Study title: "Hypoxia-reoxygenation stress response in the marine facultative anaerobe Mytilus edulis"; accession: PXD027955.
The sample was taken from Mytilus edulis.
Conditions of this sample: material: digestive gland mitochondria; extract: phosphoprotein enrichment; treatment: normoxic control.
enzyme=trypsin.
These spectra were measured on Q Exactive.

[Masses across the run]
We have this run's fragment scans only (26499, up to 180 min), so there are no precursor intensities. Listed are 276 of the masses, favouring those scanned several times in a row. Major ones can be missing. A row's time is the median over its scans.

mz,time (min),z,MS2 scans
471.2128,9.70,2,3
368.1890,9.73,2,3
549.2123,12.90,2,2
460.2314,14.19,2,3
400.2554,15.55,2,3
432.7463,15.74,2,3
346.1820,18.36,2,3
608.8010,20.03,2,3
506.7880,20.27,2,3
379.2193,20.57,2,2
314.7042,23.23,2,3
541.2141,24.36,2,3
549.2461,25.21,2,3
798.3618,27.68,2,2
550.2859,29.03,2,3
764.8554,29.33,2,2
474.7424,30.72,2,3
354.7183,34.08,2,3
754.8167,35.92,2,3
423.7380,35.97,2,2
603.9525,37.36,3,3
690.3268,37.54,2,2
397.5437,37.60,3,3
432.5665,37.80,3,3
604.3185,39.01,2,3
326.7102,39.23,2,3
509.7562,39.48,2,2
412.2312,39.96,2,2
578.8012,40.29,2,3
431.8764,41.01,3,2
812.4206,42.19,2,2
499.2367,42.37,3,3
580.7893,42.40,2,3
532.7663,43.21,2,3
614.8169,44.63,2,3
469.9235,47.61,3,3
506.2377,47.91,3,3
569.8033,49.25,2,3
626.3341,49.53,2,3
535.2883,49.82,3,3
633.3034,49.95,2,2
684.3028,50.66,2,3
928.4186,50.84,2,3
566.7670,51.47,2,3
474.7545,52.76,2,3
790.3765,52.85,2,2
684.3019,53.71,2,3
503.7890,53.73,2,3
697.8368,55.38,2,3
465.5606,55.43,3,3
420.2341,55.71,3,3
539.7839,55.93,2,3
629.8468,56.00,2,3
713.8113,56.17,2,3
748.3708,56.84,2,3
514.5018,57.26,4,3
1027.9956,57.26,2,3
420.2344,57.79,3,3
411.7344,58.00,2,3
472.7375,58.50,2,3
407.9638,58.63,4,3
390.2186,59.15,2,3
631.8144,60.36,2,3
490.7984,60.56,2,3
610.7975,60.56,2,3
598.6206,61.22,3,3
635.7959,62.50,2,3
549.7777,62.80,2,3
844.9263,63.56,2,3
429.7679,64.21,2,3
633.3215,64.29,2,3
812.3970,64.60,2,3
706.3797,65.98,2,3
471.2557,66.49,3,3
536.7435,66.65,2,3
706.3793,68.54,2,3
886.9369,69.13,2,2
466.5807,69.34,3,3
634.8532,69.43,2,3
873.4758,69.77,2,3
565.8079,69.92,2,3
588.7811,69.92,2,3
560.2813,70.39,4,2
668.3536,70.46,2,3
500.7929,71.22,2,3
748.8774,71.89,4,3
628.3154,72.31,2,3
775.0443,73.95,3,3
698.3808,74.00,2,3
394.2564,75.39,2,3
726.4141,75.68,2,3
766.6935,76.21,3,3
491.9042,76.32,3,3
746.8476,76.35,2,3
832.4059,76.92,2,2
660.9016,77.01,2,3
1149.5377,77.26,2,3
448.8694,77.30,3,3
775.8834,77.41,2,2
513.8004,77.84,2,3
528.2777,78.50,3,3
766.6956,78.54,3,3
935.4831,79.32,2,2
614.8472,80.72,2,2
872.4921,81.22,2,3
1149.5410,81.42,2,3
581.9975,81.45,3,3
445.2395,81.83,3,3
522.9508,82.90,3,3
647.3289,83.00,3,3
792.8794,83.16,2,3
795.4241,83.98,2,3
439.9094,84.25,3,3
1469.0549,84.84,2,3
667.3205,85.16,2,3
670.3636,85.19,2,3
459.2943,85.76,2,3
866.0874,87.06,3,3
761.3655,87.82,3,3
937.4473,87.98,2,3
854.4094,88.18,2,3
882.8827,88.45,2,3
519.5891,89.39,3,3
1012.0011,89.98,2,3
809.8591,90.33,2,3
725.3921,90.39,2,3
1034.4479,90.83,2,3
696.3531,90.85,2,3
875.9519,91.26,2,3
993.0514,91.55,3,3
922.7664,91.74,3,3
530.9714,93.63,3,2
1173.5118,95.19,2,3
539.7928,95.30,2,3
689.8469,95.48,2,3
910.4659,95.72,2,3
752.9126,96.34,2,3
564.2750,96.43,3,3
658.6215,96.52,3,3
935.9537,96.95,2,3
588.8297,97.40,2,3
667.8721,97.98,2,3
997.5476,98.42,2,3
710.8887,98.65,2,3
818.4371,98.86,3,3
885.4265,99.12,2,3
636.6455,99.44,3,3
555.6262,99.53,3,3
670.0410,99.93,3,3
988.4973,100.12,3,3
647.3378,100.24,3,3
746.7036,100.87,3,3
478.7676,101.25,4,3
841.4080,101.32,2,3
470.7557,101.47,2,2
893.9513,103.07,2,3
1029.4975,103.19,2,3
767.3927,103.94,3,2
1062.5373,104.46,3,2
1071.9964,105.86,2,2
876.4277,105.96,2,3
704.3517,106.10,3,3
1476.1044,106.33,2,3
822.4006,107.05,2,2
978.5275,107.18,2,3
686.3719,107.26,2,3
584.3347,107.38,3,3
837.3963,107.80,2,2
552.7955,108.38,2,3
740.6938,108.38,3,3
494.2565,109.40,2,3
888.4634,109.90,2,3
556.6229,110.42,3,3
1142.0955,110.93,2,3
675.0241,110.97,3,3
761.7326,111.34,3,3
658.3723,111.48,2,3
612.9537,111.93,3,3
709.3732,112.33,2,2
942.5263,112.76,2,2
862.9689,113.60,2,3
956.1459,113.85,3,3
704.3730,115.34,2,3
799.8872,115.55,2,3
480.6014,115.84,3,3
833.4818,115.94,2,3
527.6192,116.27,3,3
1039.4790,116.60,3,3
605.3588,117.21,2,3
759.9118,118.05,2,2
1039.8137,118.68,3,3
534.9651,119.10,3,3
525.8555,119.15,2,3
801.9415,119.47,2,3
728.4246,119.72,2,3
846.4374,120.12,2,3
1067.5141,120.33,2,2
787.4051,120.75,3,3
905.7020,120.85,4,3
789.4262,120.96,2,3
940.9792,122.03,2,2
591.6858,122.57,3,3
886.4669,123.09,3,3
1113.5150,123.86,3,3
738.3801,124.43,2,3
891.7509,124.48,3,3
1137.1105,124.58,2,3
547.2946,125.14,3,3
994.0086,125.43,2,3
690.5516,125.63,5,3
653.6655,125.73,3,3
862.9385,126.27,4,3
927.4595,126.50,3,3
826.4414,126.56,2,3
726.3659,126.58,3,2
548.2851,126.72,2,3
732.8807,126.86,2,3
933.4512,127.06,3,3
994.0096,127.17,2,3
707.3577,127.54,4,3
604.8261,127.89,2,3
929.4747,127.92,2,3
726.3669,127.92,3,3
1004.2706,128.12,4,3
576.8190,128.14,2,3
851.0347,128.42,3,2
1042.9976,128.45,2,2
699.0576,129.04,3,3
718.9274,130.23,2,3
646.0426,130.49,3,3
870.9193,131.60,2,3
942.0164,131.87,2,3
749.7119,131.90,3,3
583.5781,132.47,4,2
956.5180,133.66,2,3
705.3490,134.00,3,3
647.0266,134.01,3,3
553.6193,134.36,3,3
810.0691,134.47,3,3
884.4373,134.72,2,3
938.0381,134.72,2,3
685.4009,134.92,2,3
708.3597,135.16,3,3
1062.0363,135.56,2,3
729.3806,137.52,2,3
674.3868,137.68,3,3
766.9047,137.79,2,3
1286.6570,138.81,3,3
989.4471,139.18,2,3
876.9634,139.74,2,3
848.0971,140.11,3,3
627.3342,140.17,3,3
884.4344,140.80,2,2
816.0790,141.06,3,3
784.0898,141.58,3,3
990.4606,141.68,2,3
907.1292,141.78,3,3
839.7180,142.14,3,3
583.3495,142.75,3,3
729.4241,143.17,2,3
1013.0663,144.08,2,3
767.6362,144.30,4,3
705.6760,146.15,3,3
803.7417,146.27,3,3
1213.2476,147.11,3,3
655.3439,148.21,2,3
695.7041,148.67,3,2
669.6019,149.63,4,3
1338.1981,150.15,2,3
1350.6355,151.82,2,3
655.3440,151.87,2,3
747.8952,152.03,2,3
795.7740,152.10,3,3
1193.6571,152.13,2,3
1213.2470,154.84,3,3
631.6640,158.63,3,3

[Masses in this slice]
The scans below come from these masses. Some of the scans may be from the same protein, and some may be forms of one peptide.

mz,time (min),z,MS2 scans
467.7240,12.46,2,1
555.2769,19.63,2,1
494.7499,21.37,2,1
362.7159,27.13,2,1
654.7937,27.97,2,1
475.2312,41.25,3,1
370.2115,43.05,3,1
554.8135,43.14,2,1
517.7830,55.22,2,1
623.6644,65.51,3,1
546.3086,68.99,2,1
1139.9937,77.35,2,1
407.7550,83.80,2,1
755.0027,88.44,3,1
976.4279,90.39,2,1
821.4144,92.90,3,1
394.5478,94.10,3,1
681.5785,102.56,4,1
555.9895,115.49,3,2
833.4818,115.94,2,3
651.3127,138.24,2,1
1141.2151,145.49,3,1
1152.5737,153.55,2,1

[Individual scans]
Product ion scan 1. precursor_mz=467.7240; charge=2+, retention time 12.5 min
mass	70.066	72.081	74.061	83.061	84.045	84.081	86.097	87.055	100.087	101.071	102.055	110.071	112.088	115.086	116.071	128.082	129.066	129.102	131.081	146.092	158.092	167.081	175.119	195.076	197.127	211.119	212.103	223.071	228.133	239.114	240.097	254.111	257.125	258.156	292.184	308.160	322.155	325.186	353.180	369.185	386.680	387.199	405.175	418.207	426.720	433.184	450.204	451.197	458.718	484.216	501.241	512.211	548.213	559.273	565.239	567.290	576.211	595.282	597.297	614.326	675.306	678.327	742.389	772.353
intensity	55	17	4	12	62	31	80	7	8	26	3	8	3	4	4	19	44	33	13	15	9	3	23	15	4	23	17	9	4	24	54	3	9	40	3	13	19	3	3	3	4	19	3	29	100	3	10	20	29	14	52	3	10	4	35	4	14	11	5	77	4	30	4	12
Suggested sequence: QQLNEM[Oxidation]R
How sure: very likely
Source protein: Microtubule-associated protein RP/EB family member 1 (MEDL_23786, A0A8S3RY54)
Peak identities: imm(E-H2O) 84.05, imm(L/I) 86.10, imm(N) 87.06, a1+ 101.07, imm(E) 102.06, imm(R-NH3) 112.09, y1-NH3+ 158.09, y1+ 175.12, b2-H2O+ 239.11, b2-NH3+ 240.10, b2+ 257.13, y2-CH4SO+ 258.16, y2+ 322.16, b3-NH3+ 353.18, y3-CH4SO+ 387.20, y3-H2O+ 433.18, y3+ 451.20, p-H2O++ 458.72, y4-CH4SO+ 501.24, y4-NH3+ 548.21, y4+ 565.24, b5-H2O+ 595.28, y5-CH4SO+ 614.33, y5+ 678.33, y6-CH4SO+ 742.39

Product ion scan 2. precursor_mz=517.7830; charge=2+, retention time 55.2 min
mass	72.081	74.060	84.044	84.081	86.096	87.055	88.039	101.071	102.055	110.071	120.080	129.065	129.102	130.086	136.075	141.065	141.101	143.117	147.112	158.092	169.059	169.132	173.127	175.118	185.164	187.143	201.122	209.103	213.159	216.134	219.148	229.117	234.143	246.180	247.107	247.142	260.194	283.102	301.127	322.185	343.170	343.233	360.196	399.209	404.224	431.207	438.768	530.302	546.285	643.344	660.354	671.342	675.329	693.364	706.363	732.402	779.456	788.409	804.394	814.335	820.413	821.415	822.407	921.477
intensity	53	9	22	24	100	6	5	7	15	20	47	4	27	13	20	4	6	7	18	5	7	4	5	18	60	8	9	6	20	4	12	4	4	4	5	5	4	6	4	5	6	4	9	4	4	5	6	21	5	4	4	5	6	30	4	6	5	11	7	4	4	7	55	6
Suggested sequence: LVEYGINAR
How sure: near certain
Source protein: HNRNPR (MEDL_27876, A0A8S3S6Q1)
Peak identities: imm(V) 72.08, imm(E-H2O) 84.04, imm(L/I) 86.10, imm(N) 87.06, imm(E) 102.06, imm(Y) 136.08, y1-NH3+ 158.09, y1+ 175.12, a2+ 185.16, int(VE-CO) 201.12, b2+ 213.16, int(VE) 229.12, y3-NH3+ 343.17, y3+ 360.20, y5+ 530.30, y6+ 693.36, y7-H2O+ 804.39, y7+ 822.41, y8+ 921.48

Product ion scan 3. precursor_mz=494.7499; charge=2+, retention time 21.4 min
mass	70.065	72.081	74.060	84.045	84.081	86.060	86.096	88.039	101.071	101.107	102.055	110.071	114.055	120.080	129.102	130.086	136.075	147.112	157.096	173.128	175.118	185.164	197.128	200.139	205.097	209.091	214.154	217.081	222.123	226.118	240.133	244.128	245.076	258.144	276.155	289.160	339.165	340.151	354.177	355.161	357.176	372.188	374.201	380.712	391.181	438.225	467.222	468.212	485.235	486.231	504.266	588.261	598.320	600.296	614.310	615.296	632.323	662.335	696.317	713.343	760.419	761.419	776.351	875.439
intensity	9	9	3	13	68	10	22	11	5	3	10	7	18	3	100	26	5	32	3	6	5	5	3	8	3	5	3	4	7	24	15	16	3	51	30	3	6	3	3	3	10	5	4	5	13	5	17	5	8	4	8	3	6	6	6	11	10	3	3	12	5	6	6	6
Suggested sequence: [Acetyl]-ADKQIDEK
How sure: near certain
Source protein: Uncharacterized protein (MEDL_38907, A0A8S3T4K1)
Peak identities: imm(E-H2O) 84.05, imm(K-NH3) 84.08, a1+ 86.06, imm(L/I) 86.10, imm(D) 88.04, imm(Q) 101.07, imm(K) 101.11, imm(E) 102.06, b1+ 114.06, y1-H2O+ 129.10, y1-NH3+ 130.09, y1+ 147.11, int(DE-CO) 217.08, int(DK) 244.13, int(DE) 245.08, y2-H2O+ 258.14, y2+ 276.16, b3-H2O+ 339.17, b3-NH3+ 340.15, b3+ 357.18, int(DKQ) 372.19, y6++ 380.71, y3+ 391.18, y7++ 438.23, b4-H2O+ 467.22, b4-NH3+ 468.21, b4+ 485.24, p-NH3++ 486.23, y4+ 504.27, b5+ 598.32, y5-H2O+ 614.31, y5-NH3+ 615.30, y5+ 632.32, b6-NH3+ 696.32, b6+ 713.34, y6+ 760.42, y7+ 875.44

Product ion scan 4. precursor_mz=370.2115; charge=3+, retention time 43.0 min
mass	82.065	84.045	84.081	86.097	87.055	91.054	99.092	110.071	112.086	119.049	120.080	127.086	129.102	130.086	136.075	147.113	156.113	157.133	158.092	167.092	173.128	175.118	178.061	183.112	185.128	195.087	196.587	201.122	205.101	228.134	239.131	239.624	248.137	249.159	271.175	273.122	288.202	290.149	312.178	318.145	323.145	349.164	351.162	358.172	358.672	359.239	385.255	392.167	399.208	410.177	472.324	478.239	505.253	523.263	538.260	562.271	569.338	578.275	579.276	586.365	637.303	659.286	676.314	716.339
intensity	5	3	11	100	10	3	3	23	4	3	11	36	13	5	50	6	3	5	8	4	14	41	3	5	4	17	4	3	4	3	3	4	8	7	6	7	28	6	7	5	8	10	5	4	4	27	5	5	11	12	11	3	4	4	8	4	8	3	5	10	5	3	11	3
Suggested sequence: GHQSLNLALR
How sure: near certain
Source protein: isocitrate dehydrogenase (NAD(+)) (MEDL_51462, A0A8S3TZL8)
Peak identities: imm(Q-NH3) 84.05, imm(L/I) 86.10, imm(N) 87.06, imm(H) 110.07, imm(R-NH3) 112.09, int(LA-CO) 157.13, y1-NH3+ 158.09, a2+ 167.09, int(SL-CO) 173.13, y1+ 175.12, int(SL-H2O) 183.11, int(LA) 185.13, b2+ 195.09, b4-H2O++ 196.59, int(SL) 201.12, int(LN) 228.13, y2-NH3+ 271.18, y2+ 288.20, b3+ 323.15, y3+ 359.24, b4-H2O+ 392.17, b4+ 410.18, y4+ 472.32, b5-H2O+ 505.25, b5+ 523.26, y5-NH3+ 569.34, y5+ 586.37, b6+ 637.30

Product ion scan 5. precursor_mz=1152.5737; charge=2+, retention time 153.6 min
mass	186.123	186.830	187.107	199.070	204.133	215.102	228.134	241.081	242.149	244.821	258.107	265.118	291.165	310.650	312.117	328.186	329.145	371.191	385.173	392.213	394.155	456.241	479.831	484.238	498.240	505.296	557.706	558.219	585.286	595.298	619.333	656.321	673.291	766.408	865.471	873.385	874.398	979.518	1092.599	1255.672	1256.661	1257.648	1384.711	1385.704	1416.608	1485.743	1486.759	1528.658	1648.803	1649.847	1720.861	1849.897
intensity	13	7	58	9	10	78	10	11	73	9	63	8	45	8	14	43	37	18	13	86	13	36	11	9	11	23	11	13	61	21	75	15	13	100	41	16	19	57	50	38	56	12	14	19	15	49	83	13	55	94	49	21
Suggested sequence: DVLQEAYTEYLNVFNITSGK
How sure: near certain
Source protein: Uncharacterized protein (MEDL_38907, A0A8S3T4K1)
Peak identities: y2-H2O+ 186.12, a2+ 187.11, y2+ 204.13, b2+ 215.10, int(LN) 228.13, int(LQ) 242.15, int(QE) 258.11, int(YT) 265.12, y3+ 291.17, b3+ 328.19, int(QEA) 329.15, int(LQE) 371.19, y4+ 392.21, b4+ 456.24, y5+ 505.30, b5+ 585.29, y6+ 619.33, b6+ 656.32, y7+ 766.41, y8+ 865.47, y9+ 979.52, y10+ 1092.60, y11+ 1255.67, y12+ 1384.71, y12+ isotope 1385.70, y13+ 1485.74, y14+ 1648.80

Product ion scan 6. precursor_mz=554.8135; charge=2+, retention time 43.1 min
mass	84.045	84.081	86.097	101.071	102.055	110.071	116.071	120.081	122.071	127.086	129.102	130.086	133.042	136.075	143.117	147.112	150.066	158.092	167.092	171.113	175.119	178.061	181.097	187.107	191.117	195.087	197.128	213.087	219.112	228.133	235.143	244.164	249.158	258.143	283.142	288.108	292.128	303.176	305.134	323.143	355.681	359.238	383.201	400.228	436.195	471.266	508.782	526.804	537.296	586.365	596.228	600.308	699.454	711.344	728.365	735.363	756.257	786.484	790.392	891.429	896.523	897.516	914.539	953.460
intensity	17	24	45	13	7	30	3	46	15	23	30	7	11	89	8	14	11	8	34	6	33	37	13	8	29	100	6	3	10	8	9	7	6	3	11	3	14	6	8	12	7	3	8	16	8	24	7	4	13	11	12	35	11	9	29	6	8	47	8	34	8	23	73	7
The same neutral mass as scan 4, at another charge and at about the same time. The peaks in common include that scan's b2+, b3+, y1+, y3+ and y5+.
Suggested sequence: GHQSLNLALR
How sure: near certain
Source protein: isocitrate dehydrogenase (NAD(+)) (MEDL_51462, A0A8S3TZL8)
Peak identities: imm(Q-NH3) 84.05, imm(L/I) 86.10, imm(Q) 101.07, imm(H) 110.07, y1-NH3+ 158.09, a2+ 167.09, y1+ 175.12, b2+ 195.09, b3-H2O+ 305.13, b3+ 323.14, y3+ 359.24, y5+ 586.37, y6+ 699.45, y7+ 786.48, y8-H2O+ 896.52, y8-NH3+ 897.52, y8+ 914.54
Probably mixed in: AFYQEAPQR [z=2] - b2+ 219.11, y2+ 303.18, y3+ 400.23, y4+ 471.27, y5+ 600.31, y6+ 728.37, y7+ 891.43

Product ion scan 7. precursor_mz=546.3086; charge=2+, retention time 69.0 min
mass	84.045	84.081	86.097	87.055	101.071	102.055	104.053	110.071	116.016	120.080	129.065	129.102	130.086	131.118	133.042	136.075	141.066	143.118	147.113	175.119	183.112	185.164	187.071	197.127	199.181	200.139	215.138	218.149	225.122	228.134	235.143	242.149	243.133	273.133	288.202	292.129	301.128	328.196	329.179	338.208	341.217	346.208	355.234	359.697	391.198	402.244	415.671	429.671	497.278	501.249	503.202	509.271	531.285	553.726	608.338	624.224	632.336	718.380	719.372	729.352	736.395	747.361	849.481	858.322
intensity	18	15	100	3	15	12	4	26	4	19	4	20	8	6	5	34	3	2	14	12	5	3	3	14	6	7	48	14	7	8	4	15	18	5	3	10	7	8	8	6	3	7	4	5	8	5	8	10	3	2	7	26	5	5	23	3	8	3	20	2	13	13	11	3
Suggested sequence: ELLQVYQAK
How sure: near certain
Source protein: TRPA1 (MEDL_34026, A0A8S3SII9)
Peak identities: imm(E-H2O) 84.05, imm(K-NH3) 84.08, imm(L/I) 86.10, imm(Q) 101.07, a1+ 102.06, y1-H2O+ 129.10, y1-NH3+ 130.09, imm(Y) 136.08, y1+ 147.11, y2-H2O+ 200.14, a2+ 215.14, y2+ 218.15, b2-H2O+ 225.12, int(QV) 228.13, int(LQ) 242.15, b2+ 243.13, int(YQ) 292.13, y3-H2O+ 328.20, y3-NH3+ 329.18, b3-H2O+ 338.21, int(LQV) 341.22, y3+ 346.21, int(LLQ) 355.23, int(QVY) 391.20, y4+ 509.27, y5+ 608.34, y6-NH3+ 719.37, y6+ 736.40, y7+ 849.48

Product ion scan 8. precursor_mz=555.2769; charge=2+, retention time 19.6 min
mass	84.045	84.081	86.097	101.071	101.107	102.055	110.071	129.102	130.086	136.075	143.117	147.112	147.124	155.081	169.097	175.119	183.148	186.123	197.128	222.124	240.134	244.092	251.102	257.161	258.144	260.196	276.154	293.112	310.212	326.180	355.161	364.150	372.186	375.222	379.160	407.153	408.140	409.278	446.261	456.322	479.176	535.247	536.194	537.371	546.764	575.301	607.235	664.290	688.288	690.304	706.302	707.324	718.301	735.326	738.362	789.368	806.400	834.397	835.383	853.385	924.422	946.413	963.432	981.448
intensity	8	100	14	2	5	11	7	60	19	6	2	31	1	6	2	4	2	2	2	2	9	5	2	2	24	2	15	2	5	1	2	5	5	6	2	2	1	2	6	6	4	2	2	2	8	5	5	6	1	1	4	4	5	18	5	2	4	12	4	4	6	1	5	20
Suggested sequence: KGADYEAVEK
How sure: near certain
Source protein: TRPA1 (MEDL_34026, A0A8S3SII9)
Peak identities: imm(E-H2O) 84.05, imm(K-NH3) 84.08, a1+ 101.11, imm(E) 102.06, y1-H2O+ 129.10, y1-NH3+ 130.09, imm(Y) 136.08, y1+ 147.11, b2-NH3+ 169.10, b2+ 186.12, b3-NH3+ 240.13, int(GAD) 244.09, b3+ 257.16, y2-H2O+ 258.14, y2+ 276.15, int(YE) 293.11, b4-NH3+ 355.16, int(YEA) 364.15, b4+ 372.19, y3+ 375.22, int(GADY) 407.15, int(DYE) 408.14, y4+ 446.26, int(ADYE) 479.18, b5+ 535.25, p-NH3++ 546.76, y5+ 575.30, b6+ 664.29, b7-NH3+ 718.30, b7+ 735.33, y6+ 738.36, a8+ 806.40, b8+ 834.40, y7-H2O+ 835.38, y7+ 853.39, y8+ 924.42, b9-NH3+ 946.41, b9+ 963.43, y9+ 981.45

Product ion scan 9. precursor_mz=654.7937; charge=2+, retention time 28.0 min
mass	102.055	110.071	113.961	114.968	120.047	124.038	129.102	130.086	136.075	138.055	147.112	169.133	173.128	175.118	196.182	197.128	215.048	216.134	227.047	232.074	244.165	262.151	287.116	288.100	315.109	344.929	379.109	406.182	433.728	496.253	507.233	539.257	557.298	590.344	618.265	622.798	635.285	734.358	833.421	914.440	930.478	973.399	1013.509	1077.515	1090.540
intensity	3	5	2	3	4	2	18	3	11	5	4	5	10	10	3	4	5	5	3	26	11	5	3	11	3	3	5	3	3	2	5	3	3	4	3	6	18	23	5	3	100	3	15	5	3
Suggested sequence: AC[Carbamidomethyl]M[Oxidation]PVVQTAC[Carbamidomethyl]R
How sure: near certain
Source protein: GLG1 (MEDL_68491, A0A8S3VGQ8)
Peak identities: int(PV-CO) 169.13, y1+ 175.12, int(PV) 197.13, b2+ 232.07, b3-CH4SO+ 315.11, b3+ 379.11, y3+ 406.18, y4+ 507.23, y9++ 539.26, y5-NH3+ 618.27, p-CH4SO++ 622.80, y5+ 635.29, y6+ 734.36, y7+ 833.42, y8+ 930.48, y9-CH4SO+ 1013.51, y9+ 1077.52

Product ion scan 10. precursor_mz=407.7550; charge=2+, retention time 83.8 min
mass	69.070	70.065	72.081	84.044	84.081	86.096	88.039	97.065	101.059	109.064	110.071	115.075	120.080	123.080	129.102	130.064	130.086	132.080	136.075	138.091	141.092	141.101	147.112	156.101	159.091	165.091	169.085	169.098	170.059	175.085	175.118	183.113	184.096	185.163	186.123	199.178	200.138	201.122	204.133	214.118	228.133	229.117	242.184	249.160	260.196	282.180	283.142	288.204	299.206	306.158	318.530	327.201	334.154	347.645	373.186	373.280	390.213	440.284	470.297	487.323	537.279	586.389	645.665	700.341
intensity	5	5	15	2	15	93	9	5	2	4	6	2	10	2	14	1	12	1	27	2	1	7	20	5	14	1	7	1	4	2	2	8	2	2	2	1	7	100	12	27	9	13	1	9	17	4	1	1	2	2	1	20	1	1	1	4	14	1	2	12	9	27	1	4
Suggested sequence: LDVNILK
How sure: toss-up
Lower-ranked matches: LDVNIIK (toss-up)
Source protein: TIR domain-containing protein (MEDL_62152, A0A8S3V9X8), if the peptide is right
Peak identities (top candidate): imm(V) 72.08, imm(K-NH3) 84.08, imm(L/I) 86.10, imm(D) 88.04, y1-H2O+ 129.10, y1-NH3+ 130.09, y1+ 147.11, int(VN-CO) 186.12, int(NI-CO) 200.14, a2+ 201.12, int(VN) 214.12, int(NI) 228.13, b2+ 229.12, y2-H2O+ 242.18, y2+ 260.20, int(VNI) 327.20, y3+ 373.28, int(VNIL) 440.28, y4-NH3+ 470.30, y4+ 487.32, y5+ 586.39

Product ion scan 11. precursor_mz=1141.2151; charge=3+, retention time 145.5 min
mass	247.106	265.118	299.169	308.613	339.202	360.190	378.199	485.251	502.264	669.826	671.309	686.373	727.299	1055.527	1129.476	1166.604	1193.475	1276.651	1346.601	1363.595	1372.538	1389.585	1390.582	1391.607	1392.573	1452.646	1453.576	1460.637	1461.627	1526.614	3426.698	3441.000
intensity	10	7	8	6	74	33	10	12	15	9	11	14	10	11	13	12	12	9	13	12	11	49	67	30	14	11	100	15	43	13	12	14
Suggested sequence: unknown

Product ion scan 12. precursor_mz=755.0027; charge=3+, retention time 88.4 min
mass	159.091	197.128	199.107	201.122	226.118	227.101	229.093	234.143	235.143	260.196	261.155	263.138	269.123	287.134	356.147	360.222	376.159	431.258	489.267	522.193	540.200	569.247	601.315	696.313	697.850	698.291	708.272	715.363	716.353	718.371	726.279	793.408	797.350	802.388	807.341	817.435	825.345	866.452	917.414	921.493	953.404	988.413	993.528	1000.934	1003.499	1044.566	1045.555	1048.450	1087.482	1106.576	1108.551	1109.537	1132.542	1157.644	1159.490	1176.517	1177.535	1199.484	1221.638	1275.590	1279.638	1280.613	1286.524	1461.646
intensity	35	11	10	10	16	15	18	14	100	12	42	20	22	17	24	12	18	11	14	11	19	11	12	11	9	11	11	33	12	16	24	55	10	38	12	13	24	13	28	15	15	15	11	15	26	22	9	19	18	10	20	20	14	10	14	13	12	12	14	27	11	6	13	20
Suggested sequence: YVEDASHWVQMDSPEEVNK
How sure: near certain
Source protein: EPHX4 (MEDL_55303, A0A8S3ULQ1)
Peak identities: imm(W) 159.09, a2+ 235.14, y2+ 261.16, b2+ 263.14, int(PEE) 356.15, y3+ 360.22, y4+ 489.27, y6+ 715.36, y7+ 802.39, y8+ 917.41, b8+ 988.41, y17++ 1000.93, y9+ 1048.45, b9+ 1087.48, y10-NH3+ 1159.49, y10+ 1176.52, y11+ 1275.59, y12+ 1461.65

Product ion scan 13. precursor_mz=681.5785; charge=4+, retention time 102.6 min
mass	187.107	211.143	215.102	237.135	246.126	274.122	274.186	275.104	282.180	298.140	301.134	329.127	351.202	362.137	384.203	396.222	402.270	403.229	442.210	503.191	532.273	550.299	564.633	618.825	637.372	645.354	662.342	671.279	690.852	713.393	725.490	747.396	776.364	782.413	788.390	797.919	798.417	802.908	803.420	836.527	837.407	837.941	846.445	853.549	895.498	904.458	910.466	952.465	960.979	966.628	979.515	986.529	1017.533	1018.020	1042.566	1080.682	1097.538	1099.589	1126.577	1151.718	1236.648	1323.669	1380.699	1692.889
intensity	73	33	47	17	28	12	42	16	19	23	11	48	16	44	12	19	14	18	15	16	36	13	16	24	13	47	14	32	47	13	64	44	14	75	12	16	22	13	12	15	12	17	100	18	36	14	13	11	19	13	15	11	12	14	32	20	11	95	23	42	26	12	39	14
Suggested sequence: DVM[Oxidation]PAC[Carbamidomethyl]LNDPTLGSHGFIHLEEVR
How sure: near certain
Source protein: EPHX4 (MEDL_55303, A0A8S3ULQ1)
Peak identities: a2+ 187.11, b2+ 215.10, int(C[Carbamidomethyl]L-CO) 246.13, int(C[Carbamidomethyl]L) 274.12, y2+ 274.19, b3-CH4SO+ 298.14, int(PAC[Carbamidomethyl]) 329.13, b3+ 362.14, y3+ 403.23, int(PAC[Carbamidomethyl]L) 442.21, int(C[Carbamidomethyl]LND) 503.19, y4+ 532.27, y9++ 550.30, y15+++ 564.63, y10++ 618.83, y5+ 645.35, y11++ 662.34, int(PAC[Carbamidomethyl]LND) 671.28, y12++ 690.85, y13++ 747.40, y6+ 782.41, y14++ 797.92, y14++ isotope 798.42, y15++ 846.45, y7+ 895.50, y17-NH3++ 952.47, y17++ 960.98, y8+ 1042.57, y19++ 1097.54, y9+ 1099.59, y10+ 1236.65, y11+ 1323.67, y12+ 1380.70

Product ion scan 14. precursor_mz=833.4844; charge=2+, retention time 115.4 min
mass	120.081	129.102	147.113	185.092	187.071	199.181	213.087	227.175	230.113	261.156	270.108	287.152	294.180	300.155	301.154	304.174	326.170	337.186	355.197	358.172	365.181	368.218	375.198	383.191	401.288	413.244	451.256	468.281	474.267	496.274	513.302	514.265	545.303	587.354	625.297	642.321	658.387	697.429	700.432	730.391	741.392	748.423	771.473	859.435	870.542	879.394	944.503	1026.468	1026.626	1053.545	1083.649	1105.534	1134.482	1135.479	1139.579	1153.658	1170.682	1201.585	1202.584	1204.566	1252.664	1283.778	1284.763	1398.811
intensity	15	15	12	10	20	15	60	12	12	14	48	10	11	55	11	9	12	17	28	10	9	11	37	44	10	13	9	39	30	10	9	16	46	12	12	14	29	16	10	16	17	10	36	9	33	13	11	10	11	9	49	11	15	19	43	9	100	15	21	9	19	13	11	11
Suggested sequence: LNLNVANINLIAVER
How sure: long shot
Peak identities: y4+ 474.27, y5+ 587.35, y6+ 700.43

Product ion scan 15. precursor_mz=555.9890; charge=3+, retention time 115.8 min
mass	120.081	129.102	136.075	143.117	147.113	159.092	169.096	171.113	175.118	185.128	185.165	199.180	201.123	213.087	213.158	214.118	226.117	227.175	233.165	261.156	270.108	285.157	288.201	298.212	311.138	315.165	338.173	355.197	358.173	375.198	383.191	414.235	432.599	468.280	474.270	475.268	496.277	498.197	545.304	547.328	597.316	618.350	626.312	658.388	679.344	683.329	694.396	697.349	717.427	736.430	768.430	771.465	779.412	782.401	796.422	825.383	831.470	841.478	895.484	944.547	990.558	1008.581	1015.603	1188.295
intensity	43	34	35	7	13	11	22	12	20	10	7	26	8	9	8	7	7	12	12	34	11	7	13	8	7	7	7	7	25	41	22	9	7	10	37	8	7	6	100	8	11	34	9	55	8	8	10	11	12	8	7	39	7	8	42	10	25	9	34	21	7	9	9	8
Suggested sequence: no confident match

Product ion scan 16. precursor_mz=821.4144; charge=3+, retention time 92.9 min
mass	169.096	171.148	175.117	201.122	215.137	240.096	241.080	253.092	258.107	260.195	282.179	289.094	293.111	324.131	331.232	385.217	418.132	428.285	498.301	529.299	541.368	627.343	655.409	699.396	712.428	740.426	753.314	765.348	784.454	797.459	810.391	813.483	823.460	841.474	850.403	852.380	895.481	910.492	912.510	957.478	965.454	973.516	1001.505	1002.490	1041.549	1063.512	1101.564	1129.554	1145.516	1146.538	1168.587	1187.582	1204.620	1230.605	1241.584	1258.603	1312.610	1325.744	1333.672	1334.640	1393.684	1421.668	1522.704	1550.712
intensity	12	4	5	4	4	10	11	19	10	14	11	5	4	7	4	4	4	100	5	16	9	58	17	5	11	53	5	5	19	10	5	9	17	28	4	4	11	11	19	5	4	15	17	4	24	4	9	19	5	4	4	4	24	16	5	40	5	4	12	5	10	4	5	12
Suggested sequence: LRDIEITC[Carbamidomethyl]QEYEQENLPALK
How sure: near certain
Source protein: Microtubule-associated protein RP/EB family member 1 (MEDL_23786, A0A8S3RY54)
Peak identities: int(PA) 169.10, int(IT) 215.14, int(QE-H2O) 240.10, int(QE) 258.11, y2+ 260.20, int(LPA) 282.18, int(C[Carbamidomethyl]Q) 289.09, int(EY) 293.11, y3+ 331.23, b3+ 385.22, y4+ 428.29, b4+ 498.30, y5+ 541.37, b5+ 627.34, y6+ 655.41, a6+ 712.43, b6+ 740.43, y7+ 784.45, a7+ 813.48, b7-H2O+ 823.46, b7+ 841.47, y8-NH3+ 895.48, y8+ 912.51, b8+ 1001.51, y9+ 1041.55, a9+ 1101.56, b9+ 1129.55, y10-NH3+ 1187.58, y10+ 1204.62, a10+ 1230.61, b10-NH3+ 1241.58, b10+ 1258.60, b11+ 1421.67, a12+ 1522.70, b12+ 1550.71

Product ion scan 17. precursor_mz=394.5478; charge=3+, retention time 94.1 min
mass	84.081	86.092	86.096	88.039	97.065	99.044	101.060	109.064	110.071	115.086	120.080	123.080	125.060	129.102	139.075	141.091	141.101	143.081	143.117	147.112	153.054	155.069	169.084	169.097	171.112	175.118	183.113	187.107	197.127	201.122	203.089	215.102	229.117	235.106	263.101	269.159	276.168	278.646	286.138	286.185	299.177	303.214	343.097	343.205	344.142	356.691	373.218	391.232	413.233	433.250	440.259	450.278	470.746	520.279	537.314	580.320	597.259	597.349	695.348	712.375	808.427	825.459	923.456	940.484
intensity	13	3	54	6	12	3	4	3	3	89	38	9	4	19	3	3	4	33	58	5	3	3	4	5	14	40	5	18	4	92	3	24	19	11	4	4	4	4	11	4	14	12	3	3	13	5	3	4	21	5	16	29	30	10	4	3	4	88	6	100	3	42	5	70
Suggested sequence: AAVDLDFFKR
How sure: near certain
Source protein: ABCD3 (MEDL_44796, A0A8S3TNV2)
Peak identities: imm(K-NH3) 84.08, imm(L/I) 86.10, imm(D) 88.04, a2+ 115.09, imm(F) 120.08, b2+ 143.08, int(AV-CO) 143.12, int(AV) 171.11, y1+ 175.12, int(VD-CO) 187.11, int(DL-CO) 201.12, int(VD) 215.10, int(DL) 229.12, int(DF-CO) 235.11, int(DF) 263.10, int(FK) 276.17, int(AVD) 286.14, y2-NH3+ 286.19, y4++ 299.18, y2+ 303.21, int(DLD) 344.14, y5++ 356.69, y6++ 413.23, y3-NH3+ 433.25, y3+ 450.28, y7++ 470.75, y8++ 520.28, y4-NH3+ 580.32, y4+ 597.35, y5-NH3+ 695.35, y5+ 712.38, y6-NH3+ 808.43, y6+ 825.46, y7-NH3+ 923.46, y7+ 940.48

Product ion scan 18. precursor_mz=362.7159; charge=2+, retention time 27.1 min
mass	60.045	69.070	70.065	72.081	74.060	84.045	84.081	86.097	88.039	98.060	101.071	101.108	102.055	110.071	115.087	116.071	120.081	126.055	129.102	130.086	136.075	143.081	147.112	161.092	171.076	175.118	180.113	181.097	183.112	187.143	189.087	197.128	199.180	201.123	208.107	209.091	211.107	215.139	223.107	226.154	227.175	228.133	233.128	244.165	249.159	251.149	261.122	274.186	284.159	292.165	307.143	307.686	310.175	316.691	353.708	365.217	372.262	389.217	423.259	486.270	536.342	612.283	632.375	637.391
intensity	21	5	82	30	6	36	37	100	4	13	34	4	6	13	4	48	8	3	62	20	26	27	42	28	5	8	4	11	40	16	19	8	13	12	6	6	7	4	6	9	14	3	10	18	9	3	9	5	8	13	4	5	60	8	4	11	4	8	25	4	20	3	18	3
Suggested sequence: no reliable match

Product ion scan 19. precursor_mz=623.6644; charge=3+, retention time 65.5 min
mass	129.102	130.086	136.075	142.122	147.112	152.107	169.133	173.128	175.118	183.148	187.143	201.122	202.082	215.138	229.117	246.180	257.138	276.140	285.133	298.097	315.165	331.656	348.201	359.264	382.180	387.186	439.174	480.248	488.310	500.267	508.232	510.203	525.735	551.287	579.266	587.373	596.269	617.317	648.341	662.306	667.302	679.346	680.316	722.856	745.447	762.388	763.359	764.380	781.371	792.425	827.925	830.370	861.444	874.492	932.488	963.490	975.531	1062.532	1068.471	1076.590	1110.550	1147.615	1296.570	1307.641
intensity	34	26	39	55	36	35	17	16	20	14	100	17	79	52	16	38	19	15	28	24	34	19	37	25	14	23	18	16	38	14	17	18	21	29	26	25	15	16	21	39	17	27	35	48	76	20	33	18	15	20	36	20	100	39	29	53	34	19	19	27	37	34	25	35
Suggested sequence: LTPLHC[Carbamidomethyl]ATTEGTVEIVK
How sure: near certain
Source protein: TRPA1 (MEDL_34026, A0A8S3SII9)
Peak identities: y1-H2O+ 129.10, y1-NH3+ 130.09, y1+ 147.11, a2+ 187.14, b2+ 215.14, y2+ 246.18, int(PLH) 348.20, y3+ 359.26, int(EGTV) 387.19, y4+ 488.31, int(PLHC[Carbamidomethyl]) 508.23, int(PLHC[Carbamidomethyl]A) 579.27, y5+ 587.37, int(PLHC[Carbamidomethyl]AT) 680.32, y13++ 722.86, y7+ 745.45, y15++ 827.93, y8+ 874.49, y9+ 975.53, y10+ 1076.59, y11+ 1147.62, y12+ 1307.64

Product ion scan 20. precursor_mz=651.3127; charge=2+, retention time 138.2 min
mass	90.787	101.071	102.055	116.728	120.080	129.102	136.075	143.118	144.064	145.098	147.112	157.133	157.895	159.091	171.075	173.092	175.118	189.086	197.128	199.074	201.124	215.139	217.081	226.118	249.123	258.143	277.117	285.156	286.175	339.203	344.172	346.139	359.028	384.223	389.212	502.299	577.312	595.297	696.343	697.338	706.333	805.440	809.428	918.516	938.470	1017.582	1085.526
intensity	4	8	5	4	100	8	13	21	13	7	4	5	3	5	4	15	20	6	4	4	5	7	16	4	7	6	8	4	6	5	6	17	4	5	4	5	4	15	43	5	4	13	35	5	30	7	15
Suggested sequence: DTFELTSFWR
How sure: near certain
Source protein: Uncharacterized protein (MEDL_9730, A0A8S3QH11)
Peak identities: imm(E) 102.06, imm(F) 120.08, imm(W) 159.09, y1+ 175.12, a2+ 189.09, int(LT-H2O) 197.13, int(LT) 215.14, b2+ 217.08, int(TF) 249.12, int(FE) 277.12, y2-NH3+ 344.17, b3-H2O+ 346.14, y4+ 595.30, y5+ 696.34, y6+ 809.43, y7+ 938.47

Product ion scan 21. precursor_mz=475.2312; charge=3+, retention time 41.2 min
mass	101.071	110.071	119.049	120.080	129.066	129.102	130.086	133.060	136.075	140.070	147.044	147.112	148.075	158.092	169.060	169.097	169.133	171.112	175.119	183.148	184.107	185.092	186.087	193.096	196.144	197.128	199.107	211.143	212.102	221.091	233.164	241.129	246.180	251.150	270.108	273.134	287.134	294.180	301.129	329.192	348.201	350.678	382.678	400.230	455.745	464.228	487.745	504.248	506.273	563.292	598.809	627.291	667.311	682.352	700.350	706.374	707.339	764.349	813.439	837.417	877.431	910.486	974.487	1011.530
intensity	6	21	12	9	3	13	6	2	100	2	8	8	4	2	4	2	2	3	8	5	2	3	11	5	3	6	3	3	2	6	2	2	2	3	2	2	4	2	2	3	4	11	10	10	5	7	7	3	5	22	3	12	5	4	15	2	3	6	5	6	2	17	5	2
Suggested sequence: YGQTPLHYAAM[Oxidation]R
How sure: near certain
Source protein: TRPA1 (MEDL_34026, A0A8S3SII9)
Peak identities: imm(Q) 101.07, imm(H) 110.07, imm(Y) 136.08, y1-NH3+ 158.09, int(TP-CO) 171.11, y1+ 175.12, int(PL-CO) 183.15, int(GQ) 186.09, a2+ 193.10, int(TP) 199.11, int(PL) 211.14, b2+ 221.09, int(LH) 251.15, int(HY-CO) 273.13, int(GQT) 287.13, int(HY) 301.13, y3-CH4SO+ 329.19, int(PLH) 348.20, y6-CH4SO++ 350.68, y6++ 382.68, y4-CH4SO+ 400.23, y8-CH4SO++ 455.75, y4+ 464.23, y8++ 487.75, y5-CH4SO+ 563.29, y5+ 627.29, y6-CH4SO+ 700.35, y6+ 764.35, y7-CH4SO+ 813.44, y7+ 877.43, y8-CH4SO+ 910.49, y8+ 974.49, y9-CH4SO+ 1011.53

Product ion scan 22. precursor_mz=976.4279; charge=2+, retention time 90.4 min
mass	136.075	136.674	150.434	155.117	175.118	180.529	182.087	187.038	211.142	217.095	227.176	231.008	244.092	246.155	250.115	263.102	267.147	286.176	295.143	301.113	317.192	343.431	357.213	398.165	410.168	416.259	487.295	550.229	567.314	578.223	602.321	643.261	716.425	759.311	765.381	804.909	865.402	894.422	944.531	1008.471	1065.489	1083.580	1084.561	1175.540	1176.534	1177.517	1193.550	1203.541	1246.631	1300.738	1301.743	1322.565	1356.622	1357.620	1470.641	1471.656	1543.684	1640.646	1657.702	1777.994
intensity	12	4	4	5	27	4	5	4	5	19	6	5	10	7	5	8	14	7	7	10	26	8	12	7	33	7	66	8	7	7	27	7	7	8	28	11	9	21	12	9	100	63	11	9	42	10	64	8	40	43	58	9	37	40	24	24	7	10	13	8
Suggested sequence: FFDAN[Deamidated]YQGNEYDAVAAR
How sure: very likely
Source protein: Microtubule-associated protein RP/EB family member 1 (MEDL_23786, A0A8S3RY54)
Peak identities: imm(Y) 136.08, y1+ 175.12, int(NE) 244.09, y2+ 246.16, int(FD) 263.10, a2+ 267.15, b2+ 295.14, int(GNE) 301.11, y3+ 317.19, b3+ 410.17, y4+ 416.26, y5+ 487.30, b5-H2O+ 578.22, y6+ 602.32, y7+ 765.38, y8+ 894.42, y9+ 1008.47, y10+ 1065.49, y11-H2O+ 1175.54, y11-NH3+ 1176.53, y11+ 1193.55, y12+ 1356.62, y12+ isotope 1357.62, y15+ 1657.70

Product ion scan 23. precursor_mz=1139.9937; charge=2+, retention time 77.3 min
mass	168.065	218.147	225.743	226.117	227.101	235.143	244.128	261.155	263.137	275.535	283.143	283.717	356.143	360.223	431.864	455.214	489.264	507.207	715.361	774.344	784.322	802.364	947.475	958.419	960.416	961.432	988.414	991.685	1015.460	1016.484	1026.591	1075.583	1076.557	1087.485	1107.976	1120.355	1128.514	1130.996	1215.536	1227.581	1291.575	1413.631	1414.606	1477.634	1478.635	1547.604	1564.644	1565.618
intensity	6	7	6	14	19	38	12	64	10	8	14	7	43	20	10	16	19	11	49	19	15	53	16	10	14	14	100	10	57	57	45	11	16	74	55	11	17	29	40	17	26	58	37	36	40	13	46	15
Compared with scan 12, the neutral mass is about 15.99 Da heavier. Recurring here: scan 12's b2+, b8+, b9+, y2+, y3+, y4+ and y6+. Shifted by that mass: that scan's y11+ to 1291.58.
Suggested sequence: YVEDASHWVQM[Oxidation]DSPEEVNK
How sure: near certain
Source protein: EPHX4 (MEDL_55303, A0A8S3ULQ1)
Peak identities: int(PE) 227.10, a2+ 235.14, y2-NH3+ 244.13, y2+ 261.16, b2+ 263.14, int(PEE) 356.14, y3+ 360.22, int(PEEV) 455.21, y4+ 489.26, b4+ 507.21, y6+ 715.36, b7-H2O+ 784.32, a8+ 960.42, b8+ 988.41, b9+ 1087.49, y10-CH4SO+ 1128.51, p-H2O++ 1131.00, b10+ 1215.54, y11-CH4SO+ 1227.58, y11+ 1291.58, b13-NH3+ 1547.60, b13+ 1564.64

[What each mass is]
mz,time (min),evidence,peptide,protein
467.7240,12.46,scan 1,QQLNEM[Oxidation]R,Microtubule-associated protein RP/EB family member 1 (A0A8S3RY54)
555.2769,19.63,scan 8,KGADYEAVEK,TRPA1 (A0A8S3SII9)
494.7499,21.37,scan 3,[Acetyl]-ADKQIDEK,Uncharacterized protein (A0A8S3T4K1)
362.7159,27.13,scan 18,unassigned,-
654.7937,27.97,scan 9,AC[Carbamidomethyl]M[Oxidation]PVVQTAC[Carbamidomethyl]R,GLG1 (A0A8S3VGQ8)
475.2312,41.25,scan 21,YGQTPLHYAAM[Oxidation]R,TRPA1 (A0A8S3SII9)
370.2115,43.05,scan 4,GHQSLNLALR,isocitrate dehydrogenase (NAD(+)) (A0A8S3TZL8)
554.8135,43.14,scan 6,GHQSLNLALR,isocitrate dehydrogenase (NAD(+)) (A0A8S3TZL8)
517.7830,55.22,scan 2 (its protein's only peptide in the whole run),LVEYGINAR,HNRNPR (A0A8S3S6Q1) (rests on one peptide)
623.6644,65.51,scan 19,LTPLHC[Carbamidomethyl]ATTEGTVEIVK,TRPA1 (A0A8S3SII9)
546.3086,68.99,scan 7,ELLQVYQAK,TRPA1 (A0A8S3SII9)
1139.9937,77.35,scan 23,YVEDASHWVQM[Oxidation]DSPEEVNK,EPHX4 (A0A8S3ULQ1)
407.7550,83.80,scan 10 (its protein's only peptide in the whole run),LDVNILK (only a guess),"TIR domain-containing protein (A0A8S3V9X8), if the peptide is right (rests on one peptide)"
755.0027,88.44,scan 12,YVEDASHWVQMDSPEEVNK,EPHX4 (A0A8S3ULQ1)
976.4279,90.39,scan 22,FFDAN[Deamidated]YQGNEYDAVAAR,Microtubule-associated protein RP/EB family member 1 (A0A8S3RY54)
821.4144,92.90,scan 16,LRDIEITC[Carbamidomethyl]QEYEQENLPALK,Microtubule-associated protein RP/EB family member 1 (A0A8S3RY54)
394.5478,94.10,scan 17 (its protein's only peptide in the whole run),AAVDLDFFKR,ABCD3 (A0A8S3TNV2) (rests on one peptide)
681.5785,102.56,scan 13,DVM[Oxidation]PAC[Carbamidomethyl]LNDPTLGSHGFIHLEEVR,EPHX4 (A0A8S3ULQ1)
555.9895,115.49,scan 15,unassigned,-
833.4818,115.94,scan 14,LNLNVANINLIAVER (only a guess),-
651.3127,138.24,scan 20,DTFELTSFWR,Uncharacterized protein (A0A8S3QH11)
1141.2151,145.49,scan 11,unassigned,-
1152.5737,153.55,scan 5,DVLQEAYTEYLNVFNITSGK,Uncharacterized protein (A0A8S3T4K1)

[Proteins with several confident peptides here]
- Scans 1, 16 and 22: 3 peptides of Microtubule-associated protein RP/EB family member 1 (MEDL_23786, A0A8S3RY54). These scans cover residues 317-333, 401-407 and 424-443 of its 473 residues.
- Scans 3 and 5: 2 peptides of Uncharacterized protein (MEDL_38907, A0A8S3T4K1). These scans cover residues 2-9 and 197-216 of its 313 residues.
- Scans 7, 8, 19 and 21: 4 peptides of TRPA1 (MEDL_34026, A0A8S3SII9). These scans cover residues 271-282, 340-356, 504-513 and 955-963 of its 1102 residues.
- Scans 12, 13 and 23: 2 peptides of EPHX4 (MEDL_55303, A0A8S3ULQ1). These scans cover residues 24-47 and 302-320 of its 328 residues.